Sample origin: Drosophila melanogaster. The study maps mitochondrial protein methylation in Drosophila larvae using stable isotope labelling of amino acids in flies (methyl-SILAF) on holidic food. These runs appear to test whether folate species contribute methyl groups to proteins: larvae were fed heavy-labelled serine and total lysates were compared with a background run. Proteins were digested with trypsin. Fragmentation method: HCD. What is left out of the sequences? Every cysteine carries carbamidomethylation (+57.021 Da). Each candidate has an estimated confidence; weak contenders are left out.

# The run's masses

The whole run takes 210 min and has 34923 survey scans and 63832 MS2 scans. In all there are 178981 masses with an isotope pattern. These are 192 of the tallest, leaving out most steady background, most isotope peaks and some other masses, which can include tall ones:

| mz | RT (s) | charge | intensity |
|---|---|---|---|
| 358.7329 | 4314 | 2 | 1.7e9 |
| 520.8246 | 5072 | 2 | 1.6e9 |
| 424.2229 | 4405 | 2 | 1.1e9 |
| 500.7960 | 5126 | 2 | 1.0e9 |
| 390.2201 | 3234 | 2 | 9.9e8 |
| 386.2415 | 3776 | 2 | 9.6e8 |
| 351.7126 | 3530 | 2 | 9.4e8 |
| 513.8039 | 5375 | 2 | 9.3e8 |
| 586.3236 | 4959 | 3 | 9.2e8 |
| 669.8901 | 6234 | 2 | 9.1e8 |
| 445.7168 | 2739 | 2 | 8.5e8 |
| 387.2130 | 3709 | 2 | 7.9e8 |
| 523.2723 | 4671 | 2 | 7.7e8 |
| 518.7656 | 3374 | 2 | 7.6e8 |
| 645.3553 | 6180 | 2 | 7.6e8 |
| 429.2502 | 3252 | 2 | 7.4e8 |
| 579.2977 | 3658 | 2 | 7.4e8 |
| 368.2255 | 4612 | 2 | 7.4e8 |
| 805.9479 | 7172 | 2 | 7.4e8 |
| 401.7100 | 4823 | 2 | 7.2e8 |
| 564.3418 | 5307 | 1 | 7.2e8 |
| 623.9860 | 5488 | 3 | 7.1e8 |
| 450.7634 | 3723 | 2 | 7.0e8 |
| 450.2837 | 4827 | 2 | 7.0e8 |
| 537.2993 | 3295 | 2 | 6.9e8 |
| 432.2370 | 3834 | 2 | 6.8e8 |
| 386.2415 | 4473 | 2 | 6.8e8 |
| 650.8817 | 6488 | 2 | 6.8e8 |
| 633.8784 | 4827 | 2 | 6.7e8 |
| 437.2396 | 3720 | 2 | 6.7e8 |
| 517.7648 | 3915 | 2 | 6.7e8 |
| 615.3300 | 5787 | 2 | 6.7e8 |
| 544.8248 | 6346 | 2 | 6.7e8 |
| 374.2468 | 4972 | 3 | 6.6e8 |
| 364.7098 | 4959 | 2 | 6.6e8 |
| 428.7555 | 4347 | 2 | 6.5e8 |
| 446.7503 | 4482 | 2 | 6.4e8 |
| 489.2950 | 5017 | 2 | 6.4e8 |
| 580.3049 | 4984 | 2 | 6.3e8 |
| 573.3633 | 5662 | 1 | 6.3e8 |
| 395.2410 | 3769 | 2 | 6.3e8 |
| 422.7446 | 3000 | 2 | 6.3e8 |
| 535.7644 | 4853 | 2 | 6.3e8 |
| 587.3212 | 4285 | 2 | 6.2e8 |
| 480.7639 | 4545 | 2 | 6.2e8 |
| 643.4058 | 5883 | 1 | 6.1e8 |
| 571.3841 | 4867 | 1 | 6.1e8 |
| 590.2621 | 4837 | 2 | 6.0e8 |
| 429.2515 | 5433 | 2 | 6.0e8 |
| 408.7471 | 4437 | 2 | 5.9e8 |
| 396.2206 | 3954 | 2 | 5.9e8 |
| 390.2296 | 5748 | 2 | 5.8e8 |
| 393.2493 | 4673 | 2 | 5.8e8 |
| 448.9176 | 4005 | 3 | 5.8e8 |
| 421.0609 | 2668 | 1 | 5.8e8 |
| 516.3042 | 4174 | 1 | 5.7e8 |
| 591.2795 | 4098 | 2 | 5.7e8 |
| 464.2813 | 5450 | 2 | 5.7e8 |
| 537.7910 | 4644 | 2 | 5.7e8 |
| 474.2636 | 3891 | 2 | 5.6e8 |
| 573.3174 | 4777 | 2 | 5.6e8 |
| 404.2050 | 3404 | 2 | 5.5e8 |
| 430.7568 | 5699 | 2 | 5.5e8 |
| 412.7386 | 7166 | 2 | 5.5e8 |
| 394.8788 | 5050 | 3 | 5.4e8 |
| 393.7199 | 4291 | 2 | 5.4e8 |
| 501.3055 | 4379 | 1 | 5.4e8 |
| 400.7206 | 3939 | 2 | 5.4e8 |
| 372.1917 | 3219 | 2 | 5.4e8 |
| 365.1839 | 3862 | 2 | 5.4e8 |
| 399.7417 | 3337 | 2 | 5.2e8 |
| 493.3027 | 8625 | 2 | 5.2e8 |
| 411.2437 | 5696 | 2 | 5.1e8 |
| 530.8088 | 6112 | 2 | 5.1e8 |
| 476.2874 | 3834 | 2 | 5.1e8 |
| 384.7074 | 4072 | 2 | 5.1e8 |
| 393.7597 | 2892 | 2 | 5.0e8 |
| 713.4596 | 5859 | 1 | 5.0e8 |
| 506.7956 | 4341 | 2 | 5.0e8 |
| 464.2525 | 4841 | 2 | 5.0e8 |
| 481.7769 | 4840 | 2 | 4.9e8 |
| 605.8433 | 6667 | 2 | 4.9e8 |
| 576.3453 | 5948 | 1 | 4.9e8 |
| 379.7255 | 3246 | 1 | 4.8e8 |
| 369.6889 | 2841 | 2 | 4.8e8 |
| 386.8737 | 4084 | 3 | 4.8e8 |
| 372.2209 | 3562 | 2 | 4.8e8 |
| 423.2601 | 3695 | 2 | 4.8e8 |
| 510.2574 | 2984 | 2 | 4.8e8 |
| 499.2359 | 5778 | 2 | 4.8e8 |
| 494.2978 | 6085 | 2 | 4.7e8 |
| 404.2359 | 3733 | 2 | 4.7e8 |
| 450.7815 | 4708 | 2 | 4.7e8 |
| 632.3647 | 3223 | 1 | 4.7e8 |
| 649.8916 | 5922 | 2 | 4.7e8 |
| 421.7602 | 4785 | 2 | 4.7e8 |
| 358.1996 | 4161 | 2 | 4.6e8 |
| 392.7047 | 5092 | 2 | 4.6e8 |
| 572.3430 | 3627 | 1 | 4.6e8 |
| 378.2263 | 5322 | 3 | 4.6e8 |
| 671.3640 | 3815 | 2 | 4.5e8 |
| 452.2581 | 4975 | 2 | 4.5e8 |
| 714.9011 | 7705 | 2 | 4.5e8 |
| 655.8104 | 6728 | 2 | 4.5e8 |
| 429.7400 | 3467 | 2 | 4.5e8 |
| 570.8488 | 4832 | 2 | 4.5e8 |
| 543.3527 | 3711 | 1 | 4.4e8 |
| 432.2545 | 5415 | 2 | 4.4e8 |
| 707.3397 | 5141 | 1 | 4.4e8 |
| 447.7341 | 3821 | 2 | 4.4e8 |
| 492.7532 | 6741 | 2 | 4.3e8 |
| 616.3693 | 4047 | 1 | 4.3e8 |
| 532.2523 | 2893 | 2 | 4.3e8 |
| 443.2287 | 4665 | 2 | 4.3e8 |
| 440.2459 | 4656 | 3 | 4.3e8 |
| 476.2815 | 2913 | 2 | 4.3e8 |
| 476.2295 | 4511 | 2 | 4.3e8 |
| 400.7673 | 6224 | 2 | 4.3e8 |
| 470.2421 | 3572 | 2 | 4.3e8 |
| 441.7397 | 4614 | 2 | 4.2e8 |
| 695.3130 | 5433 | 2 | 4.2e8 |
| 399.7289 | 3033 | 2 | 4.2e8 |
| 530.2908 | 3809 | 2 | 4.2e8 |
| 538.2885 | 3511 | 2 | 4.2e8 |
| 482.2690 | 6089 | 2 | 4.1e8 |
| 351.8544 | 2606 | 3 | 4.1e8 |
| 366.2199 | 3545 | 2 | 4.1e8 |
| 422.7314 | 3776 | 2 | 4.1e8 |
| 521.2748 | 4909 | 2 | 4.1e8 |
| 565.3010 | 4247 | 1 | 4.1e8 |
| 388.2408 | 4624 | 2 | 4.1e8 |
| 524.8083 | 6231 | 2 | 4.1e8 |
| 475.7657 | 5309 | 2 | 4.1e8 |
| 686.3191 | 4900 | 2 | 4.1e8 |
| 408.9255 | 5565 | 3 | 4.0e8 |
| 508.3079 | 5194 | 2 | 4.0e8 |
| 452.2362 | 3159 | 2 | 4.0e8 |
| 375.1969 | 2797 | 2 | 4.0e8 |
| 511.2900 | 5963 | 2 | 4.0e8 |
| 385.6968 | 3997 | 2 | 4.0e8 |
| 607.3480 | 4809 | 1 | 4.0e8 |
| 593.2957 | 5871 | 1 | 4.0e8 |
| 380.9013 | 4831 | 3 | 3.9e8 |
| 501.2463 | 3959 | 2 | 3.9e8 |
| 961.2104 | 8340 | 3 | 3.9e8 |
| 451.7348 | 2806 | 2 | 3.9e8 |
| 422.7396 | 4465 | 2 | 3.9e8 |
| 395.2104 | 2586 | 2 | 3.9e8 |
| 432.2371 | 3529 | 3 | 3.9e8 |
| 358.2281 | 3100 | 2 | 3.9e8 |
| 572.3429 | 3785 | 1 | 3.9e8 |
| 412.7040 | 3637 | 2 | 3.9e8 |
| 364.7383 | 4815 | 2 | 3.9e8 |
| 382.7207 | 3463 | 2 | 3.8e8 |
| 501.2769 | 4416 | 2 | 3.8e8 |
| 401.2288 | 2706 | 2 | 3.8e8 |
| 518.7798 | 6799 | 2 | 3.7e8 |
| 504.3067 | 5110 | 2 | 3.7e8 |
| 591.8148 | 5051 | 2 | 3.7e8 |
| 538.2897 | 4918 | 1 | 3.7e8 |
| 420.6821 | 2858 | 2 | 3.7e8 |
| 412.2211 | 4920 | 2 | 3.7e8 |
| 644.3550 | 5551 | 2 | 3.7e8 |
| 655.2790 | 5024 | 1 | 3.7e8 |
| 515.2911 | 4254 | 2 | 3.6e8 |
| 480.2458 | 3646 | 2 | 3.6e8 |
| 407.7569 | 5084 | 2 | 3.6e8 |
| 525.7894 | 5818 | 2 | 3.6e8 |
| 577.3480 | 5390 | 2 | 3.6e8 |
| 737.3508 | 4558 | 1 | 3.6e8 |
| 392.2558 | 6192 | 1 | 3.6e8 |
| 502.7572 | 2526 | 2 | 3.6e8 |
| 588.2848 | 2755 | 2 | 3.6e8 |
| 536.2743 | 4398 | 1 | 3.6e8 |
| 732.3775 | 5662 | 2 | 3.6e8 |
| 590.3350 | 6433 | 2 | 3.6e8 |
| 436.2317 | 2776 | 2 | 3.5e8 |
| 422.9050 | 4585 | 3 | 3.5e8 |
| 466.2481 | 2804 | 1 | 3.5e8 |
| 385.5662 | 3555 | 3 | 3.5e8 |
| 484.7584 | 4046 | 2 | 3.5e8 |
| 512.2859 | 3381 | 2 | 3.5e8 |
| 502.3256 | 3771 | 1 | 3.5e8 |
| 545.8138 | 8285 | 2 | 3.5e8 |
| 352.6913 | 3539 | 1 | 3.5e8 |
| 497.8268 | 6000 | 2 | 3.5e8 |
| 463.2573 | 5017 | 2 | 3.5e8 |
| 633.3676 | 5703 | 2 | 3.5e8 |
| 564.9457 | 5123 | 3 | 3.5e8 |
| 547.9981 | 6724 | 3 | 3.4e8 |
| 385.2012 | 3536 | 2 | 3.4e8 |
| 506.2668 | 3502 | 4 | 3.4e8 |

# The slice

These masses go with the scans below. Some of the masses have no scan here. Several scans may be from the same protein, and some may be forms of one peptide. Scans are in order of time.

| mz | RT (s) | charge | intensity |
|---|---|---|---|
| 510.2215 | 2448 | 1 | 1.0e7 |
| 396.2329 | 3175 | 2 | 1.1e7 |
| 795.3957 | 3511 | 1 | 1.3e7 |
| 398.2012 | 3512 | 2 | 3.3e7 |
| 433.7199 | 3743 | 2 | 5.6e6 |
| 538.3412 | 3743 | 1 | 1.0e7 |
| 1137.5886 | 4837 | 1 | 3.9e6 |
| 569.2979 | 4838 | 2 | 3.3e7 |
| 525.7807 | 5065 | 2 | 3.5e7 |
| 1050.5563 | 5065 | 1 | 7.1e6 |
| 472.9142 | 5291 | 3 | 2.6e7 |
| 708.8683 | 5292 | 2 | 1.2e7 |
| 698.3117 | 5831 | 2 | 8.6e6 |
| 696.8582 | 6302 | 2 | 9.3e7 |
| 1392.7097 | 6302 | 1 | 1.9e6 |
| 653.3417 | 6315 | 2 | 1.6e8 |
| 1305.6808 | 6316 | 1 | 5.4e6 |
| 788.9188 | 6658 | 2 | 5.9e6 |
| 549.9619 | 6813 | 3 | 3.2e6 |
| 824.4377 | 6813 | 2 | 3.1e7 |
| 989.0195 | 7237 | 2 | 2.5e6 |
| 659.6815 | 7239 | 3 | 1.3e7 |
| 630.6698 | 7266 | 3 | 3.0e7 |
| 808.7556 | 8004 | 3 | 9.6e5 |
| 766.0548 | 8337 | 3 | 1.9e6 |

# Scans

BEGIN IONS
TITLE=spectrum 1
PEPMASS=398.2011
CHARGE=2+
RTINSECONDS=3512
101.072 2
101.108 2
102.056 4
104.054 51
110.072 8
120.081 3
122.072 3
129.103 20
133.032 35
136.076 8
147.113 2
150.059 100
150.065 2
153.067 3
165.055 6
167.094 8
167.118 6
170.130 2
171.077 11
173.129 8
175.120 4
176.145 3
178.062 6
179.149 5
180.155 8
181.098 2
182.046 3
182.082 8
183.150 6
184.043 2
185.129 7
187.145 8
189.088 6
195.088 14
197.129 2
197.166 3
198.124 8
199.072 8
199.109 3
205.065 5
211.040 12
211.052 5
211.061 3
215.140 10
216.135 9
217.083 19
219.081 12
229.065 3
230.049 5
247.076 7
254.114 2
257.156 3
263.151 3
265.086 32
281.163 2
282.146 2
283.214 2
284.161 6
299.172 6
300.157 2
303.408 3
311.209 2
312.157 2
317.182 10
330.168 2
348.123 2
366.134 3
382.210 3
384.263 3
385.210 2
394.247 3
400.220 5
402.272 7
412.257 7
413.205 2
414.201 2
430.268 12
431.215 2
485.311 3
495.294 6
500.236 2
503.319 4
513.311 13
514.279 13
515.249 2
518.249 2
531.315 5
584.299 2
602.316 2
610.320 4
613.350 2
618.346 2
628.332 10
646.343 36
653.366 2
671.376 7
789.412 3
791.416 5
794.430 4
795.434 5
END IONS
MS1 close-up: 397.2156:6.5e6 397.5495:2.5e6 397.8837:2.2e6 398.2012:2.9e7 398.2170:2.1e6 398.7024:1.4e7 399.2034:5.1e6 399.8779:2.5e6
Fragment ions:
m/z 150.06: y1 +M
m/z 265.09: y2 +D
m/z 366.13: y3 +T
m/z 216.14: b2 +KS
m/z 317.18: b3 +T
m/z 430.27: b4 +L
m/z 531.32: b5 +T
m/z 646.34: b6 +D
m/z 247.08: y2-H2O
m/z 348.12: y3-H2O
m/z 198.12: b2-H2O
m/z 199.11: b2-NH3
m/z 299.17: b3-H2O
m/z 300.16: b3-NH3
m/z 412.26: b4-H2O
m/z 257.16: b5-H2O^2
m/z 628.33: b6-H2O
m/z 101.11: a1
m/z 402.27: a4
m/z 503.32: a5
m/z 618.35: a6
m/z 171.08: internal ST-H2O
m/z 187.15: internal TL-CO
m/z 189.09: internal ST
m/z 197.13: internal TL-H2O
m/z 199.07: internal TD-H2O
m/z 215.14: internal TL
m/z 217.08: internal TD
m/z 312.16: internal LTD-H2O
m/z 330.17: internal LTD
m/z 431.22: internal TLTD
m/z 104.05: imm. M
Proposed peptide: KSTLTDM 95%
Protein: Heat shock protein 60A (Hsp60A, O02649)

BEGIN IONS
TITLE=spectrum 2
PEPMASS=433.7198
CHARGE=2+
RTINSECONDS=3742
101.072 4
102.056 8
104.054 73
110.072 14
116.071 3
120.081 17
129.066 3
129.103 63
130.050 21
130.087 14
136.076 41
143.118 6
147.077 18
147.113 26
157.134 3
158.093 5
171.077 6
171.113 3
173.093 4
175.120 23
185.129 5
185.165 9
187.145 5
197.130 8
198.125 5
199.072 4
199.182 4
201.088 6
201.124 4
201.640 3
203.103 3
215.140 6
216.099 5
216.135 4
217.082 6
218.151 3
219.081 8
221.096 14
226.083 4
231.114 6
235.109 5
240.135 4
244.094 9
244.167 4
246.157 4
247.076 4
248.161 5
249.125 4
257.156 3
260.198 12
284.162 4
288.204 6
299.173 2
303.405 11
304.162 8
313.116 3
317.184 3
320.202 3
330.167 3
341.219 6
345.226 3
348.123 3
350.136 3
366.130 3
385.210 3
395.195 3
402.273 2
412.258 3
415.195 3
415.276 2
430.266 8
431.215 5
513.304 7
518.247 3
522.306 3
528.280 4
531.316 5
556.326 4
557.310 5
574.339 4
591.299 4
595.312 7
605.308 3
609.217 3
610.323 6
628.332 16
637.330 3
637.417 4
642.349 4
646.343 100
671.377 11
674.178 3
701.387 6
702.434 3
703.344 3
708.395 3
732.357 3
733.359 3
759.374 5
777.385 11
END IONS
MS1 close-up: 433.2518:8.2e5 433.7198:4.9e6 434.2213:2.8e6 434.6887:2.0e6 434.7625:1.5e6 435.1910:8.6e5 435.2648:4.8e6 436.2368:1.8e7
Relative to scan 1, this peptide measures about 71.04 Da heavier. The peaks in common include that scan's b2, b3, b4, b5 and b6. Shifted by that mass: scan 1's y1 to 221.10 (y2 here).
Fragment ions:
m/z 221.10: y2 +MA
m/z 216.14: b2 +KS
m/z 317.18: b3 +T
m/z 430.27: b4 +L
m/z 531.32: b5 +T
m/z 646.34: b6 +D
m/z 777.39: b7 +M
m/z 198.13: b2-H2O
m/z 299.17: b3-H2O
m/z 412.26: b4-H2O
m/z 513.30: b5-H2O
m/z 257.16: b5-H2O^2
m/z 628.33: b6-H2O
m/z 759.37: b7-H2O
m/z 402.27: a4
m/z 330.17: internal LTD
m/z 348.12: internal TDM
m/z 431.22: internal TLTD
m/z 104.05: imm. M
Proposed peptide: KSTLTDMA 99%
Protein: Heat shock protein 60A (Hsp60A, O02649)

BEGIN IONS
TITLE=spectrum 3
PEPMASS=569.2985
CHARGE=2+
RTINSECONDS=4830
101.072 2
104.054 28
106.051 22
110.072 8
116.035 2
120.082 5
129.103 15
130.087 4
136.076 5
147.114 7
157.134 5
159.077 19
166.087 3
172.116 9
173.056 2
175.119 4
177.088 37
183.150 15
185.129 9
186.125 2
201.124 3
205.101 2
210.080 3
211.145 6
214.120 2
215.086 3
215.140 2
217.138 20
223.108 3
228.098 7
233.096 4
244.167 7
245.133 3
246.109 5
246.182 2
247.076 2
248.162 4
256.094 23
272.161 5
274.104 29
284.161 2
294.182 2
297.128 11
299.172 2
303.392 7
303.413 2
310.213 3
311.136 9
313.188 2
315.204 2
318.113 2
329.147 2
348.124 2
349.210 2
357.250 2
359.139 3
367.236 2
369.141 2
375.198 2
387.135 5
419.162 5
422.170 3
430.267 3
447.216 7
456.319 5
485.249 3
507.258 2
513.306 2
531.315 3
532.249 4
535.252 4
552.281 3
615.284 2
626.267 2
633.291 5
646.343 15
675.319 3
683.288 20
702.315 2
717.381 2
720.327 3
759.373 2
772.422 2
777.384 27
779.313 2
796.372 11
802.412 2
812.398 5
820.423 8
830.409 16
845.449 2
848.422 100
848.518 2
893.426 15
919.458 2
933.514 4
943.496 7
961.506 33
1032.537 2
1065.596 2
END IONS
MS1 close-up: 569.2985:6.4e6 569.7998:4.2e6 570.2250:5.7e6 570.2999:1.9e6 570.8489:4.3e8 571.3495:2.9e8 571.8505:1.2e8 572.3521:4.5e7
Against scan 2, this peptide measures about 271.16 Da heavier. Shared peaks include scan 2's b4, b5, b6 and b7.
Fragment ions:
m/z 106.05: y1 +S
m/z 177.09: y2 +A
m/z 430.27: b4
m/z 531.32: b5 +T
m/z 646.34: b6 +D
m/z 777.38: b7 +M
m/z 848.42: b8 +A
m/z 961.51: b9 +I
m/z 1032.54: b10 +A
m/z 159.08: y2-H2O
m/z 272.16: y3-H2O
m/z 299.17: b3-H2O
m/z 513.31: b5-H2O
m/z 759.37: b7-H2O
m/z 830.41: b8-H2O
m/z 943.50: b9-H2O
m/z 820.42: a8
m/z 933.51: a9
m/z 157.13: internal AI-CO
m/z 185.13: internal AI
m/z 215.14: internal TL
m/z 247.08: internal DM
m/z 318.11: internal DMA
m/z 348.12: internal TDM
m/z 419.16: internal TDMA
m/z 104.05: imm. M
Proposed peptide: KSTLTDMAIAS 99%
Protein: Heat shock protein 60A (Hsp60A, O02649)

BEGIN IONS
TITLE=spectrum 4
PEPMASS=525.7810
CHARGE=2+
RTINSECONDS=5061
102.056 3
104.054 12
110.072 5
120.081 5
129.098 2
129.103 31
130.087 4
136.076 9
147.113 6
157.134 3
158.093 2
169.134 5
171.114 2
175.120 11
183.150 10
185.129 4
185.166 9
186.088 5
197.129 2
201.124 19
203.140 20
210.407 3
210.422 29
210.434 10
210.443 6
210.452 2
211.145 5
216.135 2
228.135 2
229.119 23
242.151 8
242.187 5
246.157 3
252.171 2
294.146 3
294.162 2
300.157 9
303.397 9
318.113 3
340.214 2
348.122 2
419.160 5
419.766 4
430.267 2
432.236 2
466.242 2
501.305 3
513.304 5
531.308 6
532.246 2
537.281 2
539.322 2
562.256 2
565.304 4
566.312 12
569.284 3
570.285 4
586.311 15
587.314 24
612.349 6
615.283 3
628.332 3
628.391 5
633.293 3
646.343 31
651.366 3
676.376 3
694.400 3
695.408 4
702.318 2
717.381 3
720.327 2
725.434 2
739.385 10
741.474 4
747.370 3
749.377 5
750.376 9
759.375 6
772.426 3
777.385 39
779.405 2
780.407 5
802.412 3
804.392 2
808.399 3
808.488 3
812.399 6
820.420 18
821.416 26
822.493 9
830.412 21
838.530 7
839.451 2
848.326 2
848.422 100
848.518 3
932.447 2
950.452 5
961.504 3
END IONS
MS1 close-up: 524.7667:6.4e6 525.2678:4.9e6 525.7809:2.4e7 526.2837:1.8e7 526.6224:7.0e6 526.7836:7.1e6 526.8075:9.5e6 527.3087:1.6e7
Against scan 3, this peptide measures about 87.04 Da lighter. Recurring here: scan 3's b4, b6, b7, b8 and b9.
Fragment ions:
m/z 203.14: y2 +IA
m/z 216.14: b2 +KS
m/z 430.27: b4 +TL
m/z 646.34: b6 +TD
m/z 777.39: b7 +M
m/z 848.42: b8 +A
m/z 961.50: b9 +I
m/z 185.13: y2-H2O
m/z 300.16: b3-NH3
m/z 513.30: b5-H2O
m/z 628.33: b6-H2O
m/z 759.38: b7-H2O
m/z 830.41: b8-H2O
m/z 318.11: internal DMA
m/z 348.12: internal TDM
m/z 419.16: internal TDMA
m/z 104.05: imm. M
Proposed peptide: KSTLTDMAIA 99%
Protein: Heat shock protein 60A (Hsp60A, O02649)

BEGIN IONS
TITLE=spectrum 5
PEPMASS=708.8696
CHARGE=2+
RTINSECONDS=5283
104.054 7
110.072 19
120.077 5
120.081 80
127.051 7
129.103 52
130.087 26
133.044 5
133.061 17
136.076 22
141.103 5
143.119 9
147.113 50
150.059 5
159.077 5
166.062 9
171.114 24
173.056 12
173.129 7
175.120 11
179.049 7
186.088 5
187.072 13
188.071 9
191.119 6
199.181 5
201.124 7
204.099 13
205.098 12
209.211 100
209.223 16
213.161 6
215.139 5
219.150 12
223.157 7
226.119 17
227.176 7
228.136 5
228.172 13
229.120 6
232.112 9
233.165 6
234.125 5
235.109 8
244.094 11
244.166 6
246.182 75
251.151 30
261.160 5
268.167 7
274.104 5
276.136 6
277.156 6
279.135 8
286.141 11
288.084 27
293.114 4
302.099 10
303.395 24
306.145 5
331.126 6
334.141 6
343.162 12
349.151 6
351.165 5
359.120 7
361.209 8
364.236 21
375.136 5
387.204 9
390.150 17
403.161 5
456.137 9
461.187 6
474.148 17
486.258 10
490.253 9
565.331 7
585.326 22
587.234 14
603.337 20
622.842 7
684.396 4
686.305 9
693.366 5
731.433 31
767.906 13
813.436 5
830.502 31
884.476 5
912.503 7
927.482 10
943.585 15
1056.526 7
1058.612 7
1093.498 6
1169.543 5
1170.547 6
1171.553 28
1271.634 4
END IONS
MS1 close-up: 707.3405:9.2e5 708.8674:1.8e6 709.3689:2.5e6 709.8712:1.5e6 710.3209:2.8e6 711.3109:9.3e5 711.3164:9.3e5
Fragment ions:
m/z 147.11: y1 +K
m/z 246.18: y2 +V
m/z 361.21: y3 +D
m/z 490.25: y4 +E
m/z 603.34: y5 +L
m/z 731.43: y6 +K
m/z 830.50: y7 +V
m/z 943.59: y8 +L
m/z 1058.61: y9 +D
m/z 565.33: y10^2 +A
m/z 622.84: y11^2 +D
m/z 173.06: b2 +GD
m/z 288.08: b3 +D
m/z 359.12: b4 +A
m/z 474.15: b5 +D
m/z 587.23: b6 +L
m/z 686.31: b7 +V
m/z 927.48: b9 +KL
m/z 1056.53: b10 +E
m/z 1171.55: b11 +D
m/z 129.10: y1-H2O
m/z 130.09: y1-NH3
m/z 228.17: y2-H2O
m/z 585.33: y5-H2O
m/z 456.14: b5-H2O
m/z 331.13: a4
m/z 302.10: internal DDA
m/z 486.26: internal KLED
Proposed peptide: GDDADLVKLEDVK 99%
Protein: Heat shock protein 60A (Hsp60A, O02649)

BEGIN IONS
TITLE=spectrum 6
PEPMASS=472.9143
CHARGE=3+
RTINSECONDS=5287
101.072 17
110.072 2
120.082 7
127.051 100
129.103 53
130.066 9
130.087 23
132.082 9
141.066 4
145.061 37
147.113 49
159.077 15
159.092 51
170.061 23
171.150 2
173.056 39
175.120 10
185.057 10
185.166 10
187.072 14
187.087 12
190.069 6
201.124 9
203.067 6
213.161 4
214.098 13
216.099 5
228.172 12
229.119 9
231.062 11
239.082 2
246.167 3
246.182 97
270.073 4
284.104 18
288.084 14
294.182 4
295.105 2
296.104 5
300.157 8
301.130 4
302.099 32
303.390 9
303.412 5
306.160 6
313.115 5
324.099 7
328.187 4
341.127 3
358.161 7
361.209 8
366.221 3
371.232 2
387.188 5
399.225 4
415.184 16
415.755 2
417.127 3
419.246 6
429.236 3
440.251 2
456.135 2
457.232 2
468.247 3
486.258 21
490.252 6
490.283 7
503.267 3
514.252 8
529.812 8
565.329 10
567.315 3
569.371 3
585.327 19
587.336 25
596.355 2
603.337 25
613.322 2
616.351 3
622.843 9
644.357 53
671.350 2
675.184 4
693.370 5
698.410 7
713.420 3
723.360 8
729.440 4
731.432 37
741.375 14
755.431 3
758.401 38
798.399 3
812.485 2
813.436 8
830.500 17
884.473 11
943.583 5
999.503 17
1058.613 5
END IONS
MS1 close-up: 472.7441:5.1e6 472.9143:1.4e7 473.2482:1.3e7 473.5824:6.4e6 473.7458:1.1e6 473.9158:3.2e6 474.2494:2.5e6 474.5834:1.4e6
The same neutral mass as scan 5, at another charge and at about the same time. The peaks in common include that scan's y4, y5, y6, y7, y8, y9, y10^2 and y11^2.
Fragment ions:
m/z 147.11: y1 +K
m/z 246.18: y2 +V
m/z 361.21: y3 +D
m/z 490.25: y4 +E
m/z 603.34: y5 +L
m/z 731.43: y6 +K
m/z 366.22: y6^2
m/z 830.50: y7 +V
m/z 415.76: y7^2
m/z 943.58: y8 +L
m/z 1058.61: y9 +D
m/z 529.81: y9^2
m/z 565.33: y10^2 +A
m/z 622.84: y11^2 +D
m/z 173.06: b2 +GD
m/z 288.08: b3 +D
m/z 129.10: y1-H2O
m/z 130.09: y1-NH3
m/z 228.17: y2-H2O
m/z 585.33: y5-H2O
m/z 713.42: y6-H2O
m/z 812.49: y7-H2O
m/z 671.35: y12-H2O^2
m/z 270.07: b3-H2O
m/z 456.14: b5-H2O
m/z 145.06: a2
m/z 300.16: internal ADL
m/z 302.10: internal DDA
m/z 328.19: internal DLV
m/z 358.16: internal LED
m/z 371.23: internal KLE
m/z 399.23: internal ADLV
m/z 415.18: internal DADL
m/z 417.13: internal DDAD
m/z 457.23: internal LEDV
m/z 486.26: internal KLED
Proposed peptide: GDDADLVKLEDVK 99%
Protein: Heat shock protein 60A (Hsp60A, O02649)

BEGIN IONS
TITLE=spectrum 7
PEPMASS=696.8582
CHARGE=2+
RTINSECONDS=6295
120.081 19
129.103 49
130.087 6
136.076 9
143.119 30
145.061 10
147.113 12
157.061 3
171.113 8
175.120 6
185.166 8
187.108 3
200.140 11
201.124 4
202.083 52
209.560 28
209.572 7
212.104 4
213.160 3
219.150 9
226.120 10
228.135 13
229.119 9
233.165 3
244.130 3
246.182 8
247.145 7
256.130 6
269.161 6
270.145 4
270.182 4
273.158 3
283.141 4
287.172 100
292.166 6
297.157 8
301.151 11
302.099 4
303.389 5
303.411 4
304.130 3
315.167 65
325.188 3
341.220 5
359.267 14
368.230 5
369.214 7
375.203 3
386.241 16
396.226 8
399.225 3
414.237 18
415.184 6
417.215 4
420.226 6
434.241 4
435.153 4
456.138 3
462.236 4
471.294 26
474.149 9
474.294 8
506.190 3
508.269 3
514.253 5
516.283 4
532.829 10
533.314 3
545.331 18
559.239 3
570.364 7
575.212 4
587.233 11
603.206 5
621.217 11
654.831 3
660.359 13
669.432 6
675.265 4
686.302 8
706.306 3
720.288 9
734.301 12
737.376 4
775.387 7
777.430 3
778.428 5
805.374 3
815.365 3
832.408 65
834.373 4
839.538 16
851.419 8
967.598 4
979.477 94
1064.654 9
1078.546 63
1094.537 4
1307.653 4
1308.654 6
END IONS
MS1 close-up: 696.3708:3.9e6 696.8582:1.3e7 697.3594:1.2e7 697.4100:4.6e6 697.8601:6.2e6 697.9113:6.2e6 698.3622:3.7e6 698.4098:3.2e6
Fragment ions:
m/z 147.11: y1 +K
m/z 246.18: y2 +V
m/z 359.27: y3 +L
m/z 474.29: y4 +D
m/z 545.33: y5 +A
m/z 660.36: y6 +D
m/z 775.39: y7 +D
m/z 832.41: y8 +G
m/z 979.48: y9 +F
m/z 1078.55: y10 +V
m/z 145.06: b2 +SG
m/z 202.08: b3 +G
m/z 315.17: b4 +I
m/z 414.24: b5 +V
m/z 129.10: y1-H2O
m/z 130.09: y1-NH3
m/z 297.16: b4-H2O
m/z 396.23: b5-H2O
m/z 287.17: a4
m/z 386.24: a5
m/z 143.12: internal GI-CO
m/z 171.11: internal GI
m/z 185.17: internal IV-CO
m/z 201.12: internal DL-CO
m/z 213.16: internal IV
m/z 219.15: internal VF-CO
m/z 228.14: internal GGI
m/z 229.12: internal DL
m/z 247.15: internal VF
m/z 270.18: internal GIV
m/z 302.10: internal DDA
m/z 399.23: internal ADLV
m/z 415.18: internal DADL
m/z 435.15: internal FGDD
m/z 120.08: imm. F
Proposed peptide: SGGIVFGDDADLVK 99%
Protein: Heat shock protein 60A (Hsp60A, O02649)

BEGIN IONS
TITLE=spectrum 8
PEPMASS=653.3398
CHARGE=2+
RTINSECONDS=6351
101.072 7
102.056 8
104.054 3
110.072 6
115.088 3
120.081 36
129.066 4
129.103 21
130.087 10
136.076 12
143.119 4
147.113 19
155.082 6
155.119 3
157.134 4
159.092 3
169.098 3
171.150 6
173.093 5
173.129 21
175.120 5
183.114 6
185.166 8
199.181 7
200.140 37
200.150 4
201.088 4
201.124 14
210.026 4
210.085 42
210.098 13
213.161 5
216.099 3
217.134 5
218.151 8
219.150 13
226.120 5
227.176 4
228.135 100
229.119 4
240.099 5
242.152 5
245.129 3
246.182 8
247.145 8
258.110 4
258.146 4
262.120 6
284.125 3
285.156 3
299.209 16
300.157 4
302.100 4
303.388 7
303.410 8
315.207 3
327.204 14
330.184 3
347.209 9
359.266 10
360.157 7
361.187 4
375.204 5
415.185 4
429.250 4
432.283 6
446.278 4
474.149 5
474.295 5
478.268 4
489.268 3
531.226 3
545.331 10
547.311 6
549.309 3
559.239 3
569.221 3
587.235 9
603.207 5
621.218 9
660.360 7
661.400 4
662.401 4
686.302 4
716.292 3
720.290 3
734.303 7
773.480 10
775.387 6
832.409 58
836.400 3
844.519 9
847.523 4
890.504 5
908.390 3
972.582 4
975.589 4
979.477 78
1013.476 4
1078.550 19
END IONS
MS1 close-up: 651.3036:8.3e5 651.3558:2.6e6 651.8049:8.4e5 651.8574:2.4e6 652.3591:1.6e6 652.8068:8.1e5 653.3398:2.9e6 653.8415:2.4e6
Against scan 7, the neutral mass is about 87.04 Da lighter. Recurring here: that scan's y3, y4, y5, y6, y7, y8, y9 and y10. Moved by the same mass: that scan's b4 to 228.14 (b3 here), b5 to 327.20 (b4 here).
Fragment ions:
m/z 147.11: y1 +K
m/z 246.18: y2 +V
m/z 359.27: y3 +L
m/z 474.30: y4 +D
m/z 545.33: y5 +A
m/z 660.36: y6 +D
m/z 775.39: y7 +D
m/z 832.41: y8 +G
m/z 979.48: y9 +F
m/z 1078.55: y10 +V
m/z 228.14: b3 +GGI
m/z 327.20: b4 +V
m/z 129.10: y1-H2O
m/z 130.09: y1-NH3
m/z 200.14: a3
m/z 299.21: a4
m/z 185.17: internal IV-CO
m/z 201.12: internal DL-CO
m/z 213.16: internal IV
m/z 219.15: internal VF-CO
m/z 229.12: internal DL
m/z 247.15: internal VF
m/z 300.16: internal ADL
m/z 302.10: internal DDA
m/z 415.19: internal DADL
m/z 120.08: imm. F
Proposed peptide: GGIVFGDDADLVK 99%
Protein: Heat shock protein 60A (Hsp60A, O02649)

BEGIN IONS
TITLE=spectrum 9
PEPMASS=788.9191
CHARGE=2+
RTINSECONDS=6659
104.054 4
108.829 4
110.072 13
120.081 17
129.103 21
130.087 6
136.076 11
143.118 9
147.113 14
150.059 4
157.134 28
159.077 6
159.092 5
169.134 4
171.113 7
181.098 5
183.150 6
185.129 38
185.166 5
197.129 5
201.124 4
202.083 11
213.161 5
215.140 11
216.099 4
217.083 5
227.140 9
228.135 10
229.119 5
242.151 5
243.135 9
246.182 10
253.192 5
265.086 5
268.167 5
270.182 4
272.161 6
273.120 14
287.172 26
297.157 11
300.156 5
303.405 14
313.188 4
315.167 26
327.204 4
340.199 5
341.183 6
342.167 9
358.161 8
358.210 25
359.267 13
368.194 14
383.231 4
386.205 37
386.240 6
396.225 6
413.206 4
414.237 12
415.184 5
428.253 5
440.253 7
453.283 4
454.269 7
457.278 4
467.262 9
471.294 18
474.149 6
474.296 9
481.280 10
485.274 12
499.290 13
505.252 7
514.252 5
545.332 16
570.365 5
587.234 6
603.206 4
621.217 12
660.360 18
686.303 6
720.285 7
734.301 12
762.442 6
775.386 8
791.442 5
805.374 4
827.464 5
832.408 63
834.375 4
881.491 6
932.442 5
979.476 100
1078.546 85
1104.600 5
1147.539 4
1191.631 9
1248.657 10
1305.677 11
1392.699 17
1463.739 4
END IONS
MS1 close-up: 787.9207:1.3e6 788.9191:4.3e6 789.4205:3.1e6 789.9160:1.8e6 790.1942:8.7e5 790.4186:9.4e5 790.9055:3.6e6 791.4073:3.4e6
Compared with scan 7, the neutral mass is about 184.12 Da heavier. Shared peaks include scan 7's y3, y4, y5, y6, y7, y8, y9 and y10. Moved by the same mass: scan 7's b3 to 386.21 (b5 here), b4 to 499.29 (b6 here).
Fragment ions:
m/z 147.11: y1 +K
m/z 246.18: y2 +V
m/z 359.27: y3 +L
m/z 474.30: y4 +D
m/z 545.33: y5 +A
m/z 660.36: y6 +D
m/z 775.39: y7 +D
m/z 832.41: y8 +G
m/z 979.48: y9 +F
m/z 1078.55: y10 +V
m/z 1191.63: y11 +I
m/z 1248.66: y12 +G
m/z 1305.68: y13 +G
m/z 1392.70: y14 +S
m/z 1463.74: y15 +A
m/z 185.13: b2 +IA
m/z 272.16: b3 +S
m/z 386.21: b5 +GG
m/z 499.29: b6 +I
m/z 129.10: y1-H2O
m/z 130.09: y1-NH3
m/z 368.19: b5-H2O
m/z 481.28: b6-H2O
m/z 157.13: a2
m/z 358.21: a5
m/z 471.29: a6
m/z 143.12: internal GI-CO
m/z 159.08: internal AS
m/z 171.11: internal GI
m/z 185.17: internal IV-CO
m/z 201.12: internal DL-CO
m/z 202.08: internal SGG
m/z 213.16: internal IV
m/z 216.10: internal ASG
m/z 228.14: internal GGI
m/z 229.12: internal DL
m/z 270.18: internal GIV
m/z 273.12: internal ASGG
m/z 300.16: internal ADL
m/z 315.17: internal SGGI
m/z 327.20: internal GGIV
m/z 415.18: internal DADL
m/z 120.08: imm. F
Proposed peptide: IASGGIVFGDDADLVK 99%
Protein: Heat shock protein 60A (Hsp60A, O02649)

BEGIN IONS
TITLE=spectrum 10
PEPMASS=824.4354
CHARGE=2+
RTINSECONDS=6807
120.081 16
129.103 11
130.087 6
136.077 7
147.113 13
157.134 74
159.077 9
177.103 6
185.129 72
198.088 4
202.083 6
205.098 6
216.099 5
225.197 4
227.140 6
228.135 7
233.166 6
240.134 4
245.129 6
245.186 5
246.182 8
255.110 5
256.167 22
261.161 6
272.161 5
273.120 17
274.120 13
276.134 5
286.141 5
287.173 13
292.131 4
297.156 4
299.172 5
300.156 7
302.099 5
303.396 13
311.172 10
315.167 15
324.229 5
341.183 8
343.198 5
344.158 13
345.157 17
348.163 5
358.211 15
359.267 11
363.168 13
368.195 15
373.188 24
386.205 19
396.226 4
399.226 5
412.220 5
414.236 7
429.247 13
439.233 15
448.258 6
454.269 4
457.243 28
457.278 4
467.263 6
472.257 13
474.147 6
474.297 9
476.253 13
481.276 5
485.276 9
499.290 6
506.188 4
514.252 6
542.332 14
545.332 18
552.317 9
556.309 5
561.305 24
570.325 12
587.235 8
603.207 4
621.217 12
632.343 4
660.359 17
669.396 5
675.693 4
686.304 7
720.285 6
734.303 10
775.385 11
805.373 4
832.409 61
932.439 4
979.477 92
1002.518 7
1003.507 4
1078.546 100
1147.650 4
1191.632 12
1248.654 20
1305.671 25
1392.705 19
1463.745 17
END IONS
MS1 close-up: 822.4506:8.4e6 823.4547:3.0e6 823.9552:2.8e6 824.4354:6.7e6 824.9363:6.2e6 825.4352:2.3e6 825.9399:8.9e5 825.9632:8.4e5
Relative to scan 9, this peptide measures about 71.03 Da heavier. The peaks in common include that scan's y8, y9, y10, y11, y12, y13, y14 and y15. Moved by the same mass: that scan's b2 to 256.17 (b3 here), b3 to 343.20 (b4 here), b5 to 457.24 (b6 here), b6 to 570.33 (b7 here).
Fragment ions:
m/z 147.11: y1 +K
m/z 246.18: y2 +V
m/z 359.27: y3 +L
m/z 474.30: y4 +D
m/z 545.33: y5 +A
m/z 660.36: y6 +D
m/z 775.39: y7 +D
m/z 832.41: y8 +G
m/z 979.48: y9 +F
m/z 1078.55: y10 +V
m/z 1191.63: y11 +I
m/z 1248.65: y12 +G
m/z 1305.67: y13 +G
m/z 1392.71: y14 +S
m/z 1463.75: y15 +A
m/z 185.13: b2 +AI
m/z 256.17: b3 +A
m/z 343.20: b4 +S
m/z 457.24: b6 +GG
m/z 570.33: b7 +I
m/z 669.40: b8 +V
m/z 129.10: y1-H2O
m/z 130.09: y1-NH3
m/z 439.23: b6-H2O
m/z 552.32: b7-H2O
m/z 157.13: a2
m/z 429.25: a6
m/z 542.33: a7
m/z 159.08: internal AS
m/z 177.10: internal FG-CO
m/z 198.09: internal ASG-H2O
m/z 202.08: internal SGG
m/z 205.10: internal FG
m/z 216.10: internal ASG
m/z 228.14: internal GGI
m/z 272.16: internal IAS
m/z 273.12: internal ASGG
m/z 300.16: internal ADL
m/z 302.10: internal DDA
m/z 315.17: internal SGGI
m/z 399.23: internal ADLV
m/z 120.08: imm. F
Proposed peptide: AIASGGIVFGDDADLVK 99%
Protein: Heat shock protein 60A (Hsp60A, O02649)

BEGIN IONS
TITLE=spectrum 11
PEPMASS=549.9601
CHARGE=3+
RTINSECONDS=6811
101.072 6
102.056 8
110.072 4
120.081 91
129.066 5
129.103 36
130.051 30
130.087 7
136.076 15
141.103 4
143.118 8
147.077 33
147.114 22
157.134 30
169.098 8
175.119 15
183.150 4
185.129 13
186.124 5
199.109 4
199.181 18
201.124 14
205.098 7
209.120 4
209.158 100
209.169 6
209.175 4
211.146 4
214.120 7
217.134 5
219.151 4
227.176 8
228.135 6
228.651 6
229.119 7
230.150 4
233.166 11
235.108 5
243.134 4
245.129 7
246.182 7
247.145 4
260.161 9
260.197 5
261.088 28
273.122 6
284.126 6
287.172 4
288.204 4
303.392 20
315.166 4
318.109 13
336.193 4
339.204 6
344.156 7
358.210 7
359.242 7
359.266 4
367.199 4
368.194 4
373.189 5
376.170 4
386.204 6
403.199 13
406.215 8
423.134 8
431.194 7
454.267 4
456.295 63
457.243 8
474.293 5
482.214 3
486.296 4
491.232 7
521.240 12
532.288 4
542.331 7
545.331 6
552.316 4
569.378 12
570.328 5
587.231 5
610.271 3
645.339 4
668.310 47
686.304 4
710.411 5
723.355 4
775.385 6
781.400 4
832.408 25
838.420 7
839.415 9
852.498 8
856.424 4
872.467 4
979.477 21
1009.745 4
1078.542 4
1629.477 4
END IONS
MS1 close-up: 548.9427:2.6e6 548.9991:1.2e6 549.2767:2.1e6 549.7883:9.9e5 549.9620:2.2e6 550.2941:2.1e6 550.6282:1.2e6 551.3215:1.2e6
Same neutral mass as scan 10, at another charge and at about the same time. Shared peaks include that scan's y2, y3, y4, y5, y7, y8, y9 and y10.
Fragment ions:
m/z 147.11: y1 +K
m/z 246.18: y2 +V
m/z 359.27: y3 +L
m/z 474.29: y4 +D
m/z 545.33: y5 +A
m/z 775.39: y7 +DD
m/z 832.41: y8 +G
m/z 979.48: y9 +F
m/z 1078.54: y10 +V
m/z 185.13: b2 +AI
m/z 457.24: b6
m/z 570.33: b7 +I
m/z 129.10: y1-H2O
m/z 130.09: y1-NH3
m/z 552.32: b7-H2O
m/z 157.13: a2
m/z 542.33: a7
m/z 228.14: internal GGI
m/z 273.12: internal ASGG
m/z 315.17: internal SGGI
m/z 120.08: imm. F
Proposed peptide: AIASGGIVFGDDADLVK 99%
Protein: Heat shock protein 60A (Hsp60A, O02649)

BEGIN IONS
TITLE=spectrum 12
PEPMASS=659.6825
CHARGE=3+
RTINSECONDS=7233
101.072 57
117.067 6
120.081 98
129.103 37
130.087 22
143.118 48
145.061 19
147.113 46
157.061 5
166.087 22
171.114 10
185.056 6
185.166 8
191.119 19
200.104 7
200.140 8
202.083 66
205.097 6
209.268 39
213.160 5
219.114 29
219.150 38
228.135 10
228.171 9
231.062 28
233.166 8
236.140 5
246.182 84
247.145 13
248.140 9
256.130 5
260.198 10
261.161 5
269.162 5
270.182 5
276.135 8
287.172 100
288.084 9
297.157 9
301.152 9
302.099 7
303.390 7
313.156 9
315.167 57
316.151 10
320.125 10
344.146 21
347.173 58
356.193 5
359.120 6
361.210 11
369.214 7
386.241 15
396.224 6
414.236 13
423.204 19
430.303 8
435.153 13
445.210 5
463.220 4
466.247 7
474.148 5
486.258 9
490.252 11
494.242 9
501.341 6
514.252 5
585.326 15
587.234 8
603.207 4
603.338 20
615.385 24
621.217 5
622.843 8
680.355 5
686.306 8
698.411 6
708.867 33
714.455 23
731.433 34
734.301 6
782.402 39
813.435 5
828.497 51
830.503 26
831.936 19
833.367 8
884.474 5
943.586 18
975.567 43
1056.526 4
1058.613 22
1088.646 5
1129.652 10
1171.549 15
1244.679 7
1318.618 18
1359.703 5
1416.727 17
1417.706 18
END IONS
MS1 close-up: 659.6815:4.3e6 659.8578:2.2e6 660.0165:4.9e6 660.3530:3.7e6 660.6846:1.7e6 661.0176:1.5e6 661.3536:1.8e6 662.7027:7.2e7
Relative to scan 5, the neutral mass is about 560.30 Da heavier. The peaks in common include that scan's y3, y4, y5, y6, y7, y8, y9 and y11^2.
Fragment ions:
m/z 147.11: y1 +K
m/z 246.18: y2 +V
m/z 361.21: y3 +D
m/z 490.25: y4 +E
m/z 603.34: y5 +L
m/z 731.43: y6 +K
m/z 830.50: y7 +V
m/z 943.59: y8 +L
m/z 1058.61: y9 +D
m/z 1129.65: y10 +A
m/z 1244.68: y11 +D
m/z 622.84: y11^2
m/z 1359.70: y12 +D
m/z 680.36: y12^2
m/z 1416.73: y13 +G
m/z 708.87: y13^2
m/z 782.40: y14^2 +F
m/z 831.94: y15^2 +V
m/z 145.06: b2 +SG
m/z 202.08: b3 +G
m/z 315.17: b4 +I
m/z 414.24: b5 +V
m/z 129.10: y1-H2O
m/z 130.09: y1-NH3
m/z 228.17: y2-H2O
m/z 585.33: y5-H2O
m/z 297.16: b4-H2O
m/z 396.22: b5-H2O
m/z 117.07: a2
m/z 287.17: a4
m/z 386.24: a5
m/z 143.12: internal GI-CO
m/z 171.11: internal GI
m/z 185.17: internal IV-CO
m/z 205.10: internal FG
m/z 213.16: internal IV
m/z 219.15: internal VF-CO
m/z 228.14: internal GGI
m/z 231.06: internal DD
m/z 247.15: internal VF
m/z 270.18: internal GIV
m/z 288.08: internal GDD
m/z 302.10: internal DDA
m/z 320.13: internal FGD
m/z 344.15: internal EDV
m/z 359.12: internal GDDA
m/z 435.15: internal FGDD
m/z 486.26: internal KLED
m/z 120.08: imm. F
Proposed peptide: SGGIVFGDDADLVKLEDVK 99%
Protein: Heat shock protein 60A (Hsp60A, O02649)

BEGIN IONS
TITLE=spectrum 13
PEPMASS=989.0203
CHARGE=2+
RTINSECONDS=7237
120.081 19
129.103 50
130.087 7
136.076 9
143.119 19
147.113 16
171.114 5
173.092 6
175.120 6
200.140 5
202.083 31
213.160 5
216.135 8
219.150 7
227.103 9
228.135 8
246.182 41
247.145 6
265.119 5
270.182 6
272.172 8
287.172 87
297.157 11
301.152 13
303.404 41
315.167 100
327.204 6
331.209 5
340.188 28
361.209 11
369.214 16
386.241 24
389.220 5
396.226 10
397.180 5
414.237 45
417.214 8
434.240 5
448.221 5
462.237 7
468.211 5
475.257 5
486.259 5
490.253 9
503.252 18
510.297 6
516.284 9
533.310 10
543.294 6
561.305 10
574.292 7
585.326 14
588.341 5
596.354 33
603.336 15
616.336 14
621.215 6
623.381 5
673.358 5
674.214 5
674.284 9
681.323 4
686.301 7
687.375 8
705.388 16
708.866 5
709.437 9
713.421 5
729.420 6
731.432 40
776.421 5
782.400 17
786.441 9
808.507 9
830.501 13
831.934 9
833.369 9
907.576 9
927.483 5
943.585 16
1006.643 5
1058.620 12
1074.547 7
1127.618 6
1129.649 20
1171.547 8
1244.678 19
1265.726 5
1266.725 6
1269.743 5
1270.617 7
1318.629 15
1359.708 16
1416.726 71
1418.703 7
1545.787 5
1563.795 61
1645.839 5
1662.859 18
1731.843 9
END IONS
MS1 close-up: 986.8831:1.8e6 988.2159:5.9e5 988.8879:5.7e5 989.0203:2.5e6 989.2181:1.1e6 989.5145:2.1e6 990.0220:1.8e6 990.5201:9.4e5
Same neutral mass as scan 12, at another charge and at about the same time. The peaks in common include that scan's y9, y10, y11, y12, y13, y13^2, y14^2 and y15^2.
Fragment ions:
m/z 147.11: y1 +K
m/z 246.18: y2 +V
m/z 361.21: y3 +D
m/z 490.25: y4 +E
m/z 603.34: y5 +L
m/z 731.43: y6 +K
m/z 830.50: y7 +V
m/z 943.59: y8 +L
m/z 1058.62: y9 +D
m/z 1129.65: y10 +A
m/z 1244.68: y11 +D
m/z 1359.71: y12 +D
m/z 1416.73: y13 +G
m/z 708.87: y13^2
m/z 1563.80: y14 +F
m/z 782.40: y14^2
m/z 1662.86: y15 +V
m/z 831.93: y15^2
m/z 202.08: b3 +SGG
m/z 315.17: b4 +I
m/z 414.24: b5 +V
m/z 561.31: b6 +F
m/z 1731.84: b17
m/z 129.10: y1-H2O
m/z 130.09: y1-NH3
m/z 585.33: y5-H2O
m/z 713.42: y6-H2O
m/z 1545.79: y14-H2O
m/z 1645.84: y15-NH3
m/z 297.16: b4-H2O
m/z 396.23: b5-H2O
m/z 543.29: b6-H2O
m/z 287.17: a4
m/z 386.24: a5
m/z 533.31: a6
m/z 143.12: internal GI-CO
m/z 171.11: internal GI
m/z 213.16: internal IV
m/z 219.15: internal VF-CO
m/z 228.14: internal GGI
m/z 247.15: internal VF
m/z 270.18: internal GIV
m/z 327.20: internal GGIV
m/z 486.26: internal KLED
m/z 120.08: imm. F
Proposed peptide: SGGIVFGDDADLVKLEDVK 99%
Protein: Heat shock protein 60A (Hsp60A, O02649)

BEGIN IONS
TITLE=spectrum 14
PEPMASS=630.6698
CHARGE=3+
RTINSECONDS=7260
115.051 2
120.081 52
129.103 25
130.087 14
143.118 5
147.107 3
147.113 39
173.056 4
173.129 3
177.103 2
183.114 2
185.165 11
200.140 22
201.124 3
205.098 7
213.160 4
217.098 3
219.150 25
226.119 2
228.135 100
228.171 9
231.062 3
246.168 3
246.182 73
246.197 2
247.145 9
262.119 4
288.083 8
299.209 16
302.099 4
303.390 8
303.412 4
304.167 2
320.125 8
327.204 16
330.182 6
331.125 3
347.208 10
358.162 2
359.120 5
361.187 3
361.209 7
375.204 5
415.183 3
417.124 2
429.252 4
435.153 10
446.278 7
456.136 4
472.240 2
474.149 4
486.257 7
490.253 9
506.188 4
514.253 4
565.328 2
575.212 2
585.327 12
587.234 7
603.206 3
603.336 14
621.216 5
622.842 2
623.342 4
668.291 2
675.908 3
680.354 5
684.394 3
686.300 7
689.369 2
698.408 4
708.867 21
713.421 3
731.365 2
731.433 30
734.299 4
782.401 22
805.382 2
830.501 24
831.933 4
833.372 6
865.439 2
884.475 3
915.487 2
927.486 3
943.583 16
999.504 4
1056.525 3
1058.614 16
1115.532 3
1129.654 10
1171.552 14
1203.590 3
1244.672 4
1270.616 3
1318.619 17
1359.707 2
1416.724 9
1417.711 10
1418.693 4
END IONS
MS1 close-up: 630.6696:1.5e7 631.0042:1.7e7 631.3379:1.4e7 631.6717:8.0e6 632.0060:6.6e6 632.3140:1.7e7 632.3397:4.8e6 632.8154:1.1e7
Against scan 12, the neutral mass is about 87.04 Da lighter. Shared peaks include scan 12's y11, y11^2, y12, y12^2, y13, y13^2, y14^2 and y15^2. Shifted by that mass: scan 12's b4 to 228.14 (b3 here), b5 to 327.20 (b4 here).
Fragment ions:
m/z 147.11: y1 +K
m/z 246.18: y2 +V
m/z 361.21: y3 +D
m/z 490.25: y4 +E
m/z 603.34: y5 +L
m/z 731.43: y6 +K
m/z 830.50: y7 +V
m/z 943.58: y8 +L
m/z 1058.61: y9 +D
m/z 1129.65: y10 +A
m/z 565.33: y10^2
m/z 1244.67: y11 +D
m/z 622.84: y11^2
m/z 1359.71: y12 +D
m/z 680.35: y12^2
m/z 1416.72: y13 +G
m/z 708.87: y13^2
m/z 782.40: y14^2 +F
m/z 831.93: y15^2 +V
m/z 115.05: b2 +GG
m/z 228.14: b3 +I
m/z 327.20: b4 +V
m/z 129.10: y1-H2O
m/z 130.09: y1-NH3
m/z 228.17: y2-H2O
m/z 472.24: y4-H2O
m/z 585.33: y5-H2O
m/z 713.42: y6-H2O
m/z 200.14: a3
m/z 299.21: a4
m/z 173.06: internal GD
m/z 177.10: internal FG-CO
m/z 185.17: internal IV-CO
m/z 205.10: internal FG
m/z 213.16: internal IV
m/z 219.15: internal VF-CO
m/z 231.06: internal DD
m/z 247.15: internal VF
m/z 288.08: internal GDD
m/z 302.10: internal DDA
m/z 304.17: internal VFG
m/z 320.13: internal FGD
m/z 358.16: internal LED
m/z 359.12: internal GDDA
m/z 415.18: internal DADL
m/z 417.12: internal DDAD
m/z 435.15: internal FGDD
m/z 486.26: internal KLED
m/z 120.08: imm. F
Proposed peptide: GGIVFGDDADLVKLEDVK 99%
Protein: Heat shock protein 60A (Hsp60A, O02649)

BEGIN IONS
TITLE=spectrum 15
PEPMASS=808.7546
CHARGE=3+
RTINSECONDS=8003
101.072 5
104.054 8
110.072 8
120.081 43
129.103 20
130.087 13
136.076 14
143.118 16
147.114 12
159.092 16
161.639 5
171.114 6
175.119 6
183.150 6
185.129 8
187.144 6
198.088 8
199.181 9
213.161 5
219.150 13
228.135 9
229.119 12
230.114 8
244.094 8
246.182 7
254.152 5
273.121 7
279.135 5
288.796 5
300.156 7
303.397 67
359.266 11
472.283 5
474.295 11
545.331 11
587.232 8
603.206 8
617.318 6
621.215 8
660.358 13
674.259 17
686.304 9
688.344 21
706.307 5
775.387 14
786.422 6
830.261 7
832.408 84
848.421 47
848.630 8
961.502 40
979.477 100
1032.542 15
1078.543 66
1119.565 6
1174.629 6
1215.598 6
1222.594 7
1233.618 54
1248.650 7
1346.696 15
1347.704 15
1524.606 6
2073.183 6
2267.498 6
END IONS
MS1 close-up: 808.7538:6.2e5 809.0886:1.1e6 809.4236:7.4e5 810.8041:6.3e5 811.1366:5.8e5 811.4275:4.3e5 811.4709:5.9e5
Relative to scan 11, the neutral mass is about 776.38 Da heavier. The peaks in common include scan 11's y2, y3, y4, y5, y7, y8, y9 and y10. Moved by the same mass: scan 11's b2 to 961.50 (b9 here), b6 to 1233.62 (b13 here), b7 to 1346.70 (b14 here).
Fragment ions:
m/z 147.11: y1 +K
m/z 246.18: y2 +V
m/z 359.27: y3 +L
m/z 474.30: y4 +D
m/z 545.33: y5 +A
m/z 660.36: y6 +D
m/z 775.39: y7 +D
m/z 832.41: y8 +G
m/z 979.48: y9 +F
m/z 1078.54: y10 +V
m/z 1248.65: y12 +GI
m/z 159.09: b3^2 +KST
m/z 848.42: b8
m/z 961.50: b9 +I
m/z 1032.54: b10 +A
m/z 1119.57: b11 +S
m/z 1233.62: b13 +GG
m/z 617.32: b13^2
m/z 1346.70: b14 +I
m/z 129.10: y1-H2O
m/z 130.09: y1-NH3
m/z 688.34: y14-NH3^2
m/z 300.16: b3-NH3
m/z 1215.60: b13-H2O
m/z 143.12: internal GI-CO
m/z 171.11: internal GI
m/z 185.13: internal AI
m/z 213.16: internal IV
m/z 228.14: internal GGI
m/z 229.12: internal DL
m/z 273.12: internal ASGG
m/z 104.05: imm. M
m/z 120.08: imm. F
m/z 1347.70: b14 iso1
Proposed peptide: KSTLTDMAIASGGIVFGDDADLVK 99%
Protein: Heat shock protein 60A (Hsp60A, O02649)

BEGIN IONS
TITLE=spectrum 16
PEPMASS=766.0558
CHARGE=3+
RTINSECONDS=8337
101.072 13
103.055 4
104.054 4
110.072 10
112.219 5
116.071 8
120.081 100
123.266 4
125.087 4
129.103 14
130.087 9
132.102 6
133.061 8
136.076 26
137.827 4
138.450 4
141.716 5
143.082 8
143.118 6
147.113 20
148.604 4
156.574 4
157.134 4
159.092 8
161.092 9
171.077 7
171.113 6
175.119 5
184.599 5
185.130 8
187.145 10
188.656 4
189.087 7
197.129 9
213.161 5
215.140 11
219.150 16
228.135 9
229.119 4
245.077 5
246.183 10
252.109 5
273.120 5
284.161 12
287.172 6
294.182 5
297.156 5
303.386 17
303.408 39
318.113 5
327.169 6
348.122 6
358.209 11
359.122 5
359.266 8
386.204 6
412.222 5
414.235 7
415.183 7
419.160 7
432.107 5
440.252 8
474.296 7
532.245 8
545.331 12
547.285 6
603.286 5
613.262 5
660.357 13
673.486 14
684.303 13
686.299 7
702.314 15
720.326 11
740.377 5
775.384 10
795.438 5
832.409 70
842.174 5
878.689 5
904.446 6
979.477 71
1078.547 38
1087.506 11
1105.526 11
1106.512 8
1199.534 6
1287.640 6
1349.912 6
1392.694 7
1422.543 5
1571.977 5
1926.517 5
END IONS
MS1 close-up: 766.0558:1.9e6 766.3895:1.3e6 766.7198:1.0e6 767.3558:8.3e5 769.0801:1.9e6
Compared with scan 15, this peptide measures about 128.10 Da lighter. The peaks in common include scan 15's y3, y4, y5, y6, y7, y8, y9 and y10. Moved by the same mass: that scan's b8 to 720.33 (b7 here), b10 to 904.45 (b9 here), b13 to 1105.53 (b12 here).
Fragment ions:
m/z 147.11: y1 +K
m/z 246.18: y2 +V
m/z 359.27: y3 +L
m/z 474.30: y4 +D
m/z 545.33: y5 +A
m/z 660.36: y6 +D
m/z 775.38: y7 +D
m/z 832.41: y8 +G
m/z 979.48: y9 +F
m/z 1078.55: y10 +V
m/z 1392.69: y14
m/z 189.09: b2 +ST
m/z 720.33: b7
m/z 904.45: b9 +IA
m/z 1105.53: b12 +SGG
m/z 129.10: y1-H2O
m/z 130.09: y1-NH3
m/z 171.08: b2-H2O
m/z 284.16: b3-H2O
m/z 702.31: b7-H2O
m/z 1087.51: b12-H2O
m/z 161.09: a2
m/z 143.12: internal GI-CO
m/z 157.13: internal AI-CO
m/z 171.11: internal GI
m/z 185.13: internal AI
m/z 187.15: internal TL-CO
m/z 197.13: internal TL-H2O
m/z 213.16: internal IV
m/z 215.14: internal TL
m/z 228.14: internal GGI
m/z 229.12: internal DL
m/z 273.12: internal ASGG
m/z 318.11: internal DMA
m/z 348.12: internal TDM
m/z 359.12: internal GDDA
m/z 415.18: internal DADL
m/z 419.16: internal TDMA
m/z 104.05: imm. M
m/z 120.08: imm. F
Proposed peptide: STLTDMAIASGGIVFGDDADLVK 99%
Protein: Heat shock protein 60A (Hsp60A, O02649)

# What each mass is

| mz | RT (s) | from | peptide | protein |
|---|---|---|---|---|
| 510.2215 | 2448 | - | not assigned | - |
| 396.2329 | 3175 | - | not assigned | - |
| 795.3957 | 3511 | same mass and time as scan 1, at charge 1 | KSTLTDM | Hsp60A |
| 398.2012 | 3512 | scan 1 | KSTLTDM | Hsp60A |
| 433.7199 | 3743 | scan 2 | KSTLTDMA | Hsp60A |
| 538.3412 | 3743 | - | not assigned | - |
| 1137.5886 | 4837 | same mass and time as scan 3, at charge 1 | KSTLTDMAIAS | Hsp60A |
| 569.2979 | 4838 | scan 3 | KSTLTDMAIAS | Hsp60A |
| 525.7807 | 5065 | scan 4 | KSTLTDMAIA | Hsp60A |
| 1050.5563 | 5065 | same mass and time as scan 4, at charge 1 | KSTLTDMAIA | Hsp60A |
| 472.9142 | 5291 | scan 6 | GDDADLVKLEDVK | Hsp60A |
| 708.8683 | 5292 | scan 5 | GDDADLVKLEDVK | Hsp60A |
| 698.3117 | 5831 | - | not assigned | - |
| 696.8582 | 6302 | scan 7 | SGGIVFGDDADLVK | Hsp60A |
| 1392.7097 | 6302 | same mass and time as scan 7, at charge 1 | SGGIVFGDDADLVK | Hsp60A |
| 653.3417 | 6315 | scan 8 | GGIVFGDDADLVK | Hsp60A |
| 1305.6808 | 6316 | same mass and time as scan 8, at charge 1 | GGIVFGDDADLVK | Hsp60A |
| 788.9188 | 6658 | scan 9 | IASGGIVFGDDADLVK | Hsp60A |
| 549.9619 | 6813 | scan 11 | AIASGGIVFGDDADLVK | Hsp60A |
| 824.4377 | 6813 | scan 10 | AIASGGIVFGDDADLVK | Hsp60A |
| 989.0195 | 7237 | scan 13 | SGGIVFGDDADLVKLEDVK | Hsp60A |
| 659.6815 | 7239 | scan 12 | SGGIVFGDDADLVKLEDVK | Hsp60A |
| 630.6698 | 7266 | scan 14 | GGIVFGDDADLVKLEDVK | Hsp60A |
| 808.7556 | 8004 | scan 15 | KSTLTDMAIASGGIVFGDDADLVK | Hsp60A |
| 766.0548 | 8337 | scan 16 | STLTDMAIASGGIVFGDDADLVK | Hsp60A |

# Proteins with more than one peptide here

- Scans 1, 2, 3, 4, 5, 6, 7, 8, 9, 10, 11, 12, 13, 14, 15 and 16: 13 peptides of Heat shock protein 60A (Hsp60A, O02649). These scans cover residues 306-334 of its 573 residues.